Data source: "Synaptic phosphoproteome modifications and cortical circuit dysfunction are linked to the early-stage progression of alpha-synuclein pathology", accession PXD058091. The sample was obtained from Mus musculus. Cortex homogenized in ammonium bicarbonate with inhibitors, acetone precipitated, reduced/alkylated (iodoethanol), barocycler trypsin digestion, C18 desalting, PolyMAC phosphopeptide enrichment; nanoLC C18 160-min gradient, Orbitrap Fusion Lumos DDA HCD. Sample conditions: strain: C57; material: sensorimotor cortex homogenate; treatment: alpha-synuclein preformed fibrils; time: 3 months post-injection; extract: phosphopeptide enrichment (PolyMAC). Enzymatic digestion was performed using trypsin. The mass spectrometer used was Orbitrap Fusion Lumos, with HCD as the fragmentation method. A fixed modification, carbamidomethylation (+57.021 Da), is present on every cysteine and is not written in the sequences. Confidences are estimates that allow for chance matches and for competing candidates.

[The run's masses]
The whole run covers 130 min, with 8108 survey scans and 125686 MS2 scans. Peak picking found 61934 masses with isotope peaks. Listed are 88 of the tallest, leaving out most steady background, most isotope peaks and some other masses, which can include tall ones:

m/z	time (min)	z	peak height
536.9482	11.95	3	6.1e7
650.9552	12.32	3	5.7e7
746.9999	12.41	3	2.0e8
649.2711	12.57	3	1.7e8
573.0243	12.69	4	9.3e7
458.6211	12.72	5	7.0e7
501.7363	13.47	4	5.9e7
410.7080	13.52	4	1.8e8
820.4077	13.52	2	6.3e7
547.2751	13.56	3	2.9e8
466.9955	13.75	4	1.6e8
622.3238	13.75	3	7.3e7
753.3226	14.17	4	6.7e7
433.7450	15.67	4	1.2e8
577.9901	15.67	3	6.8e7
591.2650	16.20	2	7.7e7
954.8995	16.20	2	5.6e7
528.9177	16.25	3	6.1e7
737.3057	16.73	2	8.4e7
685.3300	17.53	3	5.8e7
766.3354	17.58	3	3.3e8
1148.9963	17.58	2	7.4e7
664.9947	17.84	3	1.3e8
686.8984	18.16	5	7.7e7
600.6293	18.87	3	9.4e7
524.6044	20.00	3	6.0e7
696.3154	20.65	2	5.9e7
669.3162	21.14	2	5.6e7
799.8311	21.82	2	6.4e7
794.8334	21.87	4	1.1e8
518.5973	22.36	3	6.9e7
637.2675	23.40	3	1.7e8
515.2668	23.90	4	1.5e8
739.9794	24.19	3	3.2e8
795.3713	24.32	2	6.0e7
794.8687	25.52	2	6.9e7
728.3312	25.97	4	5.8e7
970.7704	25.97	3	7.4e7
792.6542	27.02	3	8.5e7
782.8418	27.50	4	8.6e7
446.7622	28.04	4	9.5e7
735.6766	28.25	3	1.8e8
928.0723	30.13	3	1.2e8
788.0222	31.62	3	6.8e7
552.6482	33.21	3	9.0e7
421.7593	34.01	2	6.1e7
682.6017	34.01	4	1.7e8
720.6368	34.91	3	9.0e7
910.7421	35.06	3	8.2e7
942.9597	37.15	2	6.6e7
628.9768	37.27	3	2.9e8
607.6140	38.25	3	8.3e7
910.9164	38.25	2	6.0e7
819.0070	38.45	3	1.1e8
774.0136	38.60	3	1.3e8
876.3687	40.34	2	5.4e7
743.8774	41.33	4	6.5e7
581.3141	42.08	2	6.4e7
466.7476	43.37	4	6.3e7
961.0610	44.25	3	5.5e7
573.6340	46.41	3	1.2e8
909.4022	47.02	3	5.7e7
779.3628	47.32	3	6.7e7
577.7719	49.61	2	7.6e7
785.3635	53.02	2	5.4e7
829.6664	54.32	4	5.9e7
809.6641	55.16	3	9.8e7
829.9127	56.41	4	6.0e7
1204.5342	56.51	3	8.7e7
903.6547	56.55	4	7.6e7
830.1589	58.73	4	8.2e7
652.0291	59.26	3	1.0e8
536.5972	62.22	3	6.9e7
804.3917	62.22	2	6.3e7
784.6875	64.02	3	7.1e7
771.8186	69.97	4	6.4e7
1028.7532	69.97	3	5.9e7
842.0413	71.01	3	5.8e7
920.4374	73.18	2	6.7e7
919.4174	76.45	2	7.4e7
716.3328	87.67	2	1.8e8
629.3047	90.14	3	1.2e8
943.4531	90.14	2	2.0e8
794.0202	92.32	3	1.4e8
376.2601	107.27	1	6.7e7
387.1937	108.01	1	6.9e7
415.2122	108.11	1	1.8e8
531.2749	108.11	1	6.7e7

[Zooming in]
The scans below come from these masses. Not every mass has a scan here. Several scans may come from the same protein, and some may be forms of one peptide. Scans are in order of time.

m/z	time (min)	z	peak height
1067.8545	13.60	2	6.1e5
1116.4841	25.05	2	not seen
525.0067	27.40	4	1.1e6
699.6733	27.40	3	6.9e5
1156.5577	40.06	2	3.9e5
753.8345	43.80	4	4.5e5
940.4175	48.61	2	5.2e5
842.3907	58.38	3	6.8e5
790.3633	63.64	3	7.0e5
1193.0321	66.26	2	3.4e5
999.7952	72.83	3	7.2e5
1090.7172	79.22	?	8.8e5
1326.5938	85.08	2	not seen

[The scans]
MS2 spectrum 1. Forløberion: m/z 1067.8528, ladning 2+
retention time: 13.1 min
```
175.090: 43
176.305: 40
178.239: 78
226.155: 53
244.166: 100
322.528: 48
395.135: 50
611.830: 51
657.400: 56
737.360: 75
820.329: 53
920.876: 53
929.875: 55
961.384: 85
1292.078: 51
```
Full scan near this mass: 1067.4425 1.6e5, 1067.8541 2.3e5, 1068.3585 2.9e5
Matches:
* AMGDEESGDS(+79.97)DGS(+79.97)PKTS(+79.97)PK [0.35]
* AMGDEES(+79.97)GDSDGS(+79.97)PKTS(+79.97)PK [0.15]
* none of these [0.50]
Same sequence; the site is what is uncertain.
Source protein: Disks large-associated protein 3 (Dlgap3, Q6PFD5), if the peptide is right
Peak assignments (first sequence): 244.166 -> y2 +PK, 737.360 -> y6, 961.384 -> y8 +GS(+79.97), 226.155 -> y2-H2O, 175.090 -> a2

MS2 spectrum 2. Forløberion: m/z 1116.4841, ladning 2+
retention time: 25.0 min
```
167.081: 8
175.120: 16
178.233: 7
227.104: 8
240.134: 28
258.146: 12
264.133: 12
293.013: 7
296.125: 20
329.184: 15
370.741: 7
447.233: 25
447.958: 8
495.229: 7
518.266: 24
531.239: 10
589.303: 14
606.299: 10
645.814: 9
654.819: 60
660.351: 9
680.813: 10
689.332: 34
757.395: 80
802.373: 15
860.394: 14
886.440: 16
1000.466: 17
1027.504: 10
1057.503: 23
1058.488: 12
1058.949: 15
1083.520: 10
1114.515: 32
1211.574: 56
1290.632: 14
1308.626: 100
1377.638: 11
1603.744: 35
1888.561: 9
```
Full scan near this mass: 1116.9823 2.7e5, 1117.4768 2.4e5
Matches:
* ASVASDPES(+79.97)PPGGNEPAAASGQR [0.99]
Source protein: mRNA cap guanine-N(7) methyltransferase (Rnmt, Q9D0L8)
Peak assignments: 175.120 -> y1 +R, 447.233 -> y4 +SGQ, 518.266 -> y5 +A, 589.303 -> y6 +A, 660.351 -> y7 +A, 757.395 -> y8 +P, 886.440 -> y9 +E, 1000.466 -> y10 +N, 1057.503 -> y11 +G, 1114.515 -> y12 +G, 1211.574 -> y13 +P, 606.299 -> y13(2+), 1308.626 -> y14 +P, 654.819 -> y14(2+), 258.146 -> b3 +ASV, 329.184 -> b4 +A, 531.239 -> b6 +SD, 1290.632 -> y14-H2O, 645.814 -> y14-H2O(2+), 1377.638 -> y15-H3PO4, 689.332 -> y15-H3PO4(2+), 1603.744 -> y17-H3PO4, 802.373 -> y17-H3PO4(2+), 240.134 -> b3-H2O, 227.104 -> internal PE

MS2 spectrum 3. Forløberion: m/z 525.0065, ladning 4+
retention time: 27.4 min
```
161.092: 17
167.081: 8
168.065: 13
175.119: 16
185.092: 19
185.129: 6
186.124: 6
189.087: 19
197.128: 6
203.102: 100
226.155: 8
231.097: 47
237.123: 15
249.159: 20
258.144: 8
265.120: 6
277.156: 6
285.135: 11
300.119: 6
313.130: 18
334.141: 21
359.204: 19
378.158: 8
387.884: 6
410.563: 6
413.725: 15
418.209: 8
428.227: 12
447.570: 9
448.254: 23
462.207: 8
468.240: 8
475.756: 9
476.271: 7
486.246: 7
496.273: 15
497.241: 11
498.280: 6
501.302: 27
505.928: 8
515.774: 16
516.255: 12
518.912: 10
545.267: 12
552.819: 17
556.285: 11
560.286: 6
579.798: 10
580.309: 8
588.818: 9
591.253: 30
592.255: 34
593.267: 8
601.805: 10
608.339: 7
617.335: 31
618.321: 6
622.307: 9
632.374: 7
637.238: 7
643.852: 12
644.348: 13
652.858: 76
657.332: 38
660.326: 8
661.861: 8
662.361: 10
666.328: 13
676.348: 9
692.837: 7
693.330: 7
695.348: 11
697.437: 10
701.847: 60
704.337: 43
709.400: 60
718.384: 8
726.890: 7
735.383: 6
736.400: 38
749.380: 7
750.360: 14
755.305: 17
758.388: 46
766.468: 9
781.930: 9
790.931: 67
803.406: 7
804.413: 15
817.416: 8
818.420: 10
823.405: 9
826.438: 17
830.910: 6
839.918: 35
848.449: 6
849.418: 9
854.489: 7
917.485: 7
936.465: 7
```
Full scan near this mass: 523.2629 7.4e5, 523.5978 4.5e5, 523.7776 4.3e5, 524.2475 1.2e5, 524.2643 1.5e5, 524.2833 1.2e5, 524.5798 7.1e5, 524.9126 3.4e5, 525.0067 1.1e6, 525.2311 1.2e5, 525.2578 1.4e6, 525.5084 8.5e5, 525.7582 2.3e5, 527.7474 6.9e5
Matches:
* TESTYLAEIHRQS(+79.97)PKEK [0.99]
Source protein: Protein Aster-B (Gramd1b, Q80TI0)
Peak assignments: 501.302 -> y4, 545.267 -> y8(2+), 601.805 -> y9(2+) +I, 666.328 -> y10(2+) +E, 701.847 -> y11(2+) +A, 758.388 -> y12(2+) +L, 505.928 -> y12(3+), 839.918 -> y13(2+) +Y, 560.286 -> y13(3+), 231.097 -> b2 +TE, 258.144 -> y2-H2O, 854.489 -> y7-H3PO4, 496.273 -> y8-H3PO4(2+), 552.819 -> y9-H3PO4(2+), 617.335 -> y10-H3PO4(2+), 652.858 -> y11-H3PO4(2+), 692.837 -> y11-H2O(2+), 693.330 -> y11-NH3(2+), 709.400 -> y12-H3PO4(2+), 749.380 -> y12-H2O(2+), 790.931 -> y13-H3PO4(2+), 830.910 -> y13-H2O(2+), 300.119 -> b3-H2O, 203.102 -> a2, 161.092 -> internal ST-CO, 185.129 -> internal LA, 189.087 -> internal ST, 226.155 -> internal PK, 237.123 -> internal TY-CO, 249.159 -> internal YL-CO, 265.120 -> internal TY, 277.156 -> internal YL

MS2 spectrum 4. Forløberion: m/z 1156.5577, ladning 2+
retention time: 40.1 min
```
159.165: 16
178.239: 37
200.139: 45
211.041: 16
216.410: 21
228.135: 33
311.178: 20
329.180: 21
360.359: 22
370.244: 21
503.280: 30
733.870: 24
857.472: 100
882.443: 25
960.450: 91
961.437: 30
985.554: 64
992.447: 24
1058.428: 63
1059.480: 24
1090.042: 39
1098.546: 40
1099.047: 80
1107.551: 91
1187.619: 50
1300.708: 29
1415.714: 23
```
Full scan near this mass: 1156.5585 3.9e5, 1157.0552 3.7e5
Matches:
* NLTSSS(+79.97)LNDISDKPEKDQLK [0.30]
* NLTS(+79.97)SSLNDISDKPEKDQLK [0.30]
* NLTSS(+79.97)SLNDISDKPEKDQLK [0.25]
Same sequence; the site is what is uncertain.
Source protein: Electrogenic sodium bicarbonate cotransporter 1 (Slc4a4, O88343)
Peak assignments (first sequence): 503.280 -> y4, 857.472 -> y7 +PEK, 985.554 -> y8 +K, 1187.619 -> y10 +SD, 1300.708 -> y11 +I, 1415.714 -> y12 +D, 228.135 -> b2 +NL, 329.180 -> b3 +T, 370.244 -> y3-H2O, 200.139 -> a2, 1107.551 -> parent-H3PO4(2+)

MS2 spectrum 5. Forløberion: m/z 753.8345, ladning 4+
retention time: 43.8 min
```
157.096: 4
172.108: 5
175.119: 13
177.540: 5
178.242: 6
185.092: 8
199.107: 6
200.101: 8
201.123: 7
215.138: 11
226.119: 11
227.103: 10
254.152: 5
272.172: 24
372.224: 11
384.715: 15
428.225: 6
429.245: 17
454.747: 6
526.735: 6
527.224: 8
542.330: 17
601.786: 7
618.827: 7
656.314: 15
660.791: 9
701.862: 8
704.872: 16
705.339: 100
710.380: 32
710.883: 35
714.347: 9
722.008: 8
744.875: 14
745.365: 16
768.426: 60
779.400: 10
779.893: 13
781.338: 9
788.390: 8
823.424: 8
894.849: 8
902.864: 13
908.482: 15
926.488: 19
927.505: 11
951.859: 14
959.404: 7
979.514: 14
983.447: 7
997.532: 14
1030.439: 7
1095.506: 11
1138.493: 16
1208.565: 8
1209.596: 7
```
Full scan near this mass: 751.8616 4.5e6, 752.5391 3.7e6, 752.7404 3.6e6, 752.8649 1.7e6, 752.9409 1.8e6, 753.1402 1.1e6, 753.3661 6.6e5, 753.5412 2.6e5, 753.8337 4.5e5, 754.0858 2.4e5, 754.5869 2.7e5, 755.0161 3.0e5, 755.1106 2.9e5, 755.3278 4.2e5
Matches:
* SKDKWSTDQEDGS(+79.97)DQDLAGTPELGPQK [0.50]
* S(+79.97)KDKWSTDQEDGSDQDLAGTPELGPQK [0.15]
* SKDKWS(+79.97)TDQEDGSDQDLAGTPELGPQK [0.15]
* SKDKWST(+79.97)DQEDGSDQDLAGTPELGPQK [0.05]
Same sequence; the site is what is uncertain.
Source protein: Protein cordon-bleu (Cobl, Q5NBX1)
Peak assignments (first sequence): 372.224 -> y3 +PQK, 429.245 -> y4 +G, 542.330 -> y5 +L, 768.426 -> y7 +PE, 384.715 -> y7(2+), 926.488 -> y9 +GT, 997.532 -> y10 +A, 660.791 -> b11(2+), 951.859 -> b16(2+), 908.482 -> y9-H2O, 454.747 -> y9-H2O(2+), 979.514 -> y10-H2O, 199.107 -> b2-NH3, 902.864 -> b16-H3PO4(2+), 959.404 -> b17-H3PO4(2+)

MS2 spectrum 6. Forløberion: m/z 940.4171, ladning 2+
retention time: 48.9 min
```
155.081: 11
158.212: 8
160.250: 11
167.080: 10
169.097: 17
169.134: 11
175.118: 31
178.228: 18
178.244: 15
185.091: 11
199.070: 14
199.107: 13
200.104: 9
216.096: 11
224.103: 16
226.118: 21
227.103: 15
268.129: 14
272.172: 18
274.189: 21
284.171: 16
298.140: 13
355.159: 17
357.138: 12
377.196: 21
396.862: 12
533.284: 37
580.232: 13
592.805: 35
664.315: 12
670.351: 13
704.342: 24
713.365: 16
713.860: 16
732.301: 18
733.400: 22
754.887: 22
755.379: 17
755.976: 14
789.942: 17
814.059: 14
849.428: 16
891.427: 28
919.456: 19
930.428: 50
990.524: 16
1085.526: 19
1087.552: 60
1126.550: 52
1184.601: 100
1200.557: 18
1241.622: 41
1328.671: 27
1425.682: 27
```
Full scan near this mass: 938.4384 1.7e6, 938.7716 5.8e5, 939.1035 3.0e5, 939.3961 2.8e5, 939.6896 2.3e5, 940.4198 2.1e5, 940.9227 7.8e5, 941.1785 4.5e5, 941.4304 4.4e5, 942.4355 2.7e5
Matches:
* ASDT(+79.97)PSGPPAADTVGVAMR [0.85]
* AS(+79.97)DTPSGPPAADTVGVAMR [0.10]
Same sequence; the site is what is uncertain.
Source protein: RNA polymerase II-associated protein 1 (Rpap1, Q80TE0)
Peak assignments (first sequence): 175.118 -> y1 +R, 377.196 -> y3 +AM, 533.284 -> y5 +GV, 733.400 -> y7 +TV, 919.456 -> y9 +AD, 1087.552 -> y11 +PA, 1184.601 -> y12 +P, 592.805 -> y12(2+), 1241.622 -> y13 +G, 1328.671 -> y14 +S, 713.365 -> y15(2+) +P, 754.887 -> y16-H3PO4(2+), 357.138 -> b4-H3PO4, 891.427 -> parent-H3PO4(2+), 155.081 -> internal GP, 167.080 -> internal PS-H2O, 169.097 -> internal PA, 185.091 -> internal PS, 355.159 -> internal PAAD

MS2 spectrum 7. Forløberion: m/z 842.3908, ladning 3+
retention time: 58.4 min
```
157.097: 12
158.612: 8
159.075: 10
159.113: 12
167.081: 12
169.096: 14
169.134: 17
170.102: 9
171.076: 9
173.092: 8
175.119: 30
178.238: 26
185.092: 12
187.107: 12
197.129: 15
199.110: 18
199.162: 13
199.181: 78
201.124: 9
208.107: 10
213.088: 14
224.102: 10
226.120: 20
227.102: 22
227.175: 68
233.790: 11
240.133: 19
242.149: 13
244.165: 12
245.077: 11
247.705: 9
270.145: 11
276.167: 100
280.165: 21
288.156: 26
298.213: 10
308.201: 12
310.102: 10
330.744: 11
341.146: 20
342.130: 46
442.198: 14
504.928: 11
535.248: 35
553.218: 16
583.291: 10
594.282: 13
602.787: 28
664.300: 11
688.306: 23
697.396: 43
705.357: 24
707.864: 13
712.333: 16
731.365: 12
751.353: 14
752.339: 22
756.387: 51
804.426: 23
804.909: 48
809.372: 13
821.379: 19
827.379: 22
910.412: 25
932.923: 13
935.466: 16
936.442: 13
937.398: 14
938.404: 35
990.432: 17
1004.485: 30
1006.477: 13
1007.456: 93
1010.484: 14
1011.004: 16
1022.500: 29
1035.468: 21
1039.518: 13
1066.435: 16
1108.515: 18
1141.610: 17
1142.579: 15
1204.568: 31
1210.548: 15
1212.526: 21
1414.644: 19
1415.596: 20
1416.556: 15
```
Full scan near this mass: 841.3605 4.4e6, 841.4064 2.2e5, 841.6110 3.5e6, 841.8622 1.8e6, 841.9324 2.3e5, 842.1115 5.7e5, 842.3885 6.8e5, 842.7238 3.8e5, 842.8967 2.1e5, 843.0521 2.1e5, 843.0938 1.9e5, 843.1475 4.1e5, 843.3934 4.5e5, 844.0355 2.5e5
Matches:
* VPHLEEVMSPVTTPT(+79.97)DEDVGHR [0.90]
Source protein: Protein Aster-B (Gramd1b, Q80TI0)
Peak assignments: 175.119 -> y1 +R, 583.291 -> y5, 712.333 -> y6 +E, 553.218 -> y9(2+) +PT(+79.97)D, 197.129 -> b2 +VP, 705.357 -> b6, 804.426 -> b7 +V, 935.466 -> b8 +M, 1022.500 -> b9 +S, 1007.456 -> y9-H3PO4, 1004.485 -> b9-H2O, 169.134 -> a2

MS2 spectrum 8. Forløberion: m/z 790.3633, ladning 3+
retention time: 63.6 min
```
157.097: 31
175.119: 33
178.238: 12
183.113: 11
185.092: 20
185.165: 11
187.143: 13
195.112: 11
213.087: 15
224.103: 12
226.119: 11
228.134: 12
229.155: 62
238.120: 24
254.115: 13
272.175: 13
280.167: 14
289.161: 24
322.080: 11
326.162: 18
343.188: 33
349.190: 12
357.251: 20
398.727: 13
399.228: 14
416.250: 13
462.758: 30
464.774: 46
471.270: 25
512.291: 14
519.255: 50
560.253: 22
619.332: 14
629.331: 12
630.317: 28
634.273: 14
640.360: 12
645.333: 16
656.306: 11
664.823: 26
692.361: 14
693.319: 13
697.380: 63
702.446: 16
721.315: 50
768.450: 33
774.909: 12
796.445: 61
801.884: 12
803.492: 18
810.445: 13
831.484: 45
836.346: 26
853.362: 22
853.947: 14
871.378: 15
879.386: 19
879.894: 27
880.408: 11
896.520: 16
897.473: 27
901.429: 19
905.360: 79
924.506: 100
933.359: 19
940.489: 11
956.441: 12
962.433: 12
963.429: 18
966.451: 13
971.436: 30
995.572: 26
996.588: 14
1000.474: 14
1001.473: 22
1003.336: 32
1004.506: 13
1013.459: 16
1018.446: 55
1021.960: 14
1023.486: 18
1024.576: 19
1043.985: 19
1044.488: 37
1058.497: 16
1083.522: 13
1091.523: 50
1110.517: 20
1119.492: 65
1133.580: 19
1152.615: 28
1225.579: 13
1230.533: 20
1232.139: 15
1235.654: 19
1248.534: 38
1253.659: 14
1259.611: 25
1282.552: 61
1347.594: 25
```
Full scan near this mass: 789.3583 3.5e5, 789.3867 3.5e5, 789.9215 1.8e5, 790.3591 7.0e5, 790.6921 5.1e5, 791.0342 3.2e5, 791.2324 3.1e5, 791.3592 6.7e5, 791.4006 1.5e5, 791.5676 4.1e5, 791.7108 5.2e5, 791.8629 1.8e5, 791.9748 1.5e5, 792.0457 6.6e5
Matches:
* WRPSIGVQVETIS(+79.97)DSDTENR [0.98]
Source protein: Disks large-associated protein 3 (Dlgap3, Q6PFD5)
Peak assignments: 175.119 -> y1 +R, 289.161 -> y2 +N, 519.255 -> y4 +TE, 634.273 -> y5 +D, 721.315 -> y6 +S, 836.346 -> y7 +D, 1003.336 -> y8 +S(+79.97), 343.188 -> b2 +WR, 640.360 -> b5 +PSI, 697.380 -> b6 +G, 349.190 -> b6(2+), 796.445 -> b7 +V, 398.727 -> b7(2+), 924.506 -> b8 +Q, 462.758 -> b8(2+), 512.291 -> b9(2+) +V, 1152.615 -> b10 +E, 1253.659 -> b11 +T, 905.360 -> y8-H3PO4, 1018.446 -> y9-H3PO4, 1119.492 -> y10-H3PO4, 560.253 -> y10-H3PO4(2+), 1248.534 -> y11-H3PO4, 1347.594 -> y12-H3PO4, 326.162 -> b2-NH3, 1235.654 -> b11-H2O, 768.450 -> a7

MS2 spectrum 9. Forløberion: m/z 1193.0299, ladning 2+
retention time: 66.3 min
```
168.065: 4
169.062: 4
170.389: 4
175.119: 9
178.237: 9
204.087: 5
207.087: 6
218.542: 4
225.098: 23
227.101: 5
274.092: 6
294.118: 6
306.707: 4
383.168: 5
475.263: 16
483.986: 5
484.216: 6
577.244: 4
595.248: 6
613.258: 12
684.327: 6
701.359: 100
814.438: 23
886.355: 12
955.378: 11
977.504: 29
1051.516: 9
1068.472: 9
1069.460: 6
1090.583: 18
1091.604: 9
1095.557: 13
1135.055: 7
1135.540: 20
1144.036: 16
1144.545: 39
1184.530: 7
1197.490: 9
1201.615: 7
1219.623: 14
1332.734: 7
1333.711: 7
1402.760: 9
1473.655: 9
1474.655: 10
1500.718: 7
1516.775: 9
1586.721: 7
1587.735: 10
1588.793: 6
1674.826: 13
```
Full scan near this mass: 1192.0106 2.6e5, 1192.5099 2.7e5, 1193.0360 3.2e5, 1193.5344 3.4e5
Matches:
* HSSATESADS(+79.97)IEIYIPEAQTR [0.90]
Source protein: Disks large-associated protein 3 (Dlgap3, Q6PFD5)
Peak assignments: 175.119 -> y1 +R, 475.263 -> y4 +AQT, 701.359 -> y6 +PE, 814.438 -> y7 +I, 977.504 -> y8 +Y, 1090.583 -> y9 +I, 1219.623 -> y10 +E, 225.098 -> b2 +HS, 383.168 -> b4 +SA, 484.216 -> b5 +T, 613.258 -> b6 +E, 886.355 -> b9 +SAD, 684.327 -> y6-NH3, 1201.615 -> y10-H2O, 1516.775 -> y13-H3PO4, 1674.826 -> y15-H3PO4, 207.087 -> b2-H2O, 294.118 -> b3-H2O, 595.248 -> b6-H2O, 955.378 -> b10-H3PO4, 1473.655 -> b14-H3PO4, 1586.721 -> b15-H3PO4, 1184.530 -> parent-NH3(2+), 227.101 -> internal PE, 1474.655 -> b14-H3PO4 isotope, 1587.735 -> b15-H3PO4 isotope

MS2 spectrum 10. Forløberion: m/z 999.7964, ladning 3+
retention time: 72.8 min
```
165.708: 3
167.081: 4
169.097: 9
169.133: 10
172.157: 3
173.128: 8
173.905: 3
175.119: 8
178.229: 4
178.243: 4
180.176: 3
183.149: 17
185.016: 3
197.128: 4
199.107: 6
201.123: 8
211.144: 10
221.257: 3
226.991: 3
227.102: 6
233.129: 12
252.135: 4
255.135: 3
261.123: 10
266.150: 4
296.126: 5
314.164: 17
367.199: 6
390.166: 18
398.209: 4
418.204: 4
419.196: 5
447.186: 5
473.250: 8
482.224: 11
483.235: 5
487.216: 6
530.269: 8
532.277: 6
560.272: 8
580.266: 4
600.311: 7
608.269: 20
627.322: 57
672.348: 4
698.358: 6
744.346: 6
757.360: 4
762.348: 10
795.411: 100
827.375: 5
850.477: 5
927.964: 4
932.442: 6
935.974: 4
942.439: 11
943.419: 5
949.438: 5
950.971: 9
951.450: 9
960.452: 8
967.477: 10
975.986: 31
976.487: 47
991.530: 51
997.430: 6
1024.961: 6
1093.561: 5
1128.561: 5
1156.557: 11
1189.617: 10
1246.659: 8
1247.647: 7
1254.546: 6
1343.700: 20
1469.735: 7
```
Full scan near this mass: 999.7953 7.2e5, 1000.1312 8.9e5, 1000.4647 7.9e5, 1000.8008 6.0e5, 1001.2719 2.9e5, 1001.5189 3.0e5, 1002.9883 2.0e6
Matches:
* EGYPLPYEPPATDGS(+79.97)PGPTPVPAPGPGSGR [0.80]
* EGYPLPYEPPAT(+79.97)DGSPGPTPVPAPGPGSGR [0.05]
Same sequence; the site is what is uncertain.
Source protein: Disks large-associated protein 3 (Dlgap3, Q6PFD5)
Peak assignments (first sequence): 175.119 -> y1 +R, 473.250 -> y5, 530.269 -> y6 +G, 627.322 -> y7 +P, 314.164 -> y7(2+), 698.358 -> y8 +A, 795.411 -> y9 +P, 398.209 -> y9(2+), 991.530 -> y11 +PV, 1189.617 -> y13 +PT, 1246.659 -> y14 +G, 1343.700 -> y15 +P, 672.348 -> y15(2+), 1024.961 -> y22(2+), 447.186 -> b4, 560.272 -> b5 +L, 949.438 -> b8 +PYE, 1469.735 -> y17-H3PO4, 975.986 -> y22-H3PO4(2+), 419.196 -> a4, 532.277 -> a5, 169.097 -> internal PA, 169.133 -> internal PV-CO, 183.149 -> internal PL-CO, 197.128 -> internal PV, 199.107 -> internal PT, 211.144 -> internal PL, 227.102 -> internal EP, 233.129 -> internal YP-CO, 252.135 -> internal PGP, 261.123 -> internal YP, 266.150 -> internal PPA, 367.199 -> internal PPAT, 390.166 -> internal PYE, 482.224 -> internal PPATD, 487.216 -> internal PYEP, 976.487 -> y22-H3PO4(2+) isotope

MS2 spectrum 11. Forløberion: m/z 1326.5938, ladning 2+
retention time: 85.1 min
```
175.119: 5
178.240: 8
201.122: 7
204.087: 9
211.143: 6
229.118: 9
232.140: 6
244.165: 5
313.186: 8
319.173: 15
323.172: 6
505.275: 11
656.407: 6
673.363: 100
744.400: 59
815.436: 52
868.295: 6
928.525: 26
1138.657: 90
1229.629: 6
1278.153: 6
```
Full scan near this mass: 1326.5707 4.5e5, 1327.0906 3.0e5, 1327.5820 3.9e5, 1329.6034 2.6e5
Matches:
* AIQAGCS(+79.97)QDDDCLPLLAAPASVSGR [0.90]
Source protein: Disks large-associated protein 3 (Dlgap3, Q6PFD5)
Peak assignments: 175.119 -> y1 +R, 232.140 -> y2 +G, 319.173 -> y3 +S, 505.275 -> y5 +SV, 673.363 -> y7 +PA, 744.400 -> y8 +A, 815.436 -> y9 +A, 928.525 -> y10 +L, 1138.657 -> y12 +PL, 313.186 -> b3 +AIQ, 211.143 -> internal LP

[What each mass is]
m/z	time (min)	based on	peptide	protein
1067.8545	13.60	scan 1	AMGDEESGDS(+79.97)DGS(+79.97)PKTS(+79.97)PK (only a guess)	Dlgap3, if the peptide is right
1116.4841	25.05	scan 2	ASVASDPES(+79.97)PPGGNEPAAASGQR	Rnmt
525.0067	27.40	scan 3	TESTYLAEIHRQS(+79.97)PKEK	Gramd1b
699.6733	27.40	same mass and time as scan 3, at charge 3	TESTYLAEIHRQS(+79.97)PKEK	Gramd1b
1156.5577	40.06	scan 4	NLTSSS(+79.97)LNDISDKPEKDQLK (site uncertain)	Slc4a4
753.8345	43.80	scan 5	SKDKWSTDQEDGS(+79.97)DQDLAGTPELGPQK (site uncertain)	Cobl
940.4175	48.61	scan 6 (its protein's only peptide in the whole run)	ASDT(+79.97)PSGPPAADTVGVAMR (site uncertain)	Rpap1 (rests on one peptide)
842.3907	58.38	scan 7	VPHLEEVMSPVTTPT(+79.97)DEDVGHR	Gramd1b
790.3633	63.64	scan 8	WRPSIGVQVETIS(+79.97)DSDTENR	Dlgap3
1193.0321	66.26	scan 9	HSSATESADS(+79.97)IEIYIPEAQTR	Dlgap3
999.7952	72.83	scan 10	EGYPLPYEPPATDGS(+79.97)PGPTPVPAPGPGSGR (site uncertain)	Dlgap3
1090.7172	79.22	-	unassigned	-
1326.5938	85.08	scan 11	AIQAGCS(+79.97)QDDDCLPLLAAPASVSGR	Dlgap3

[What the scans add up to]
- Scans 3 and 7: 2 peptides of Protein Aster-B (Gramd1b, Q80TI0). These scans cover residues 538-554 and 573-594 of its 738 residues.
- Scans 8, 9, 10 and 11: 4 peptides of Disks large-associated protein 3 (Dlgap3, Q6PFD5). These scans cover residues 504-528, 629-648, 739-768 and 956-976 of its 977 residues. Scan 1 may belong here too.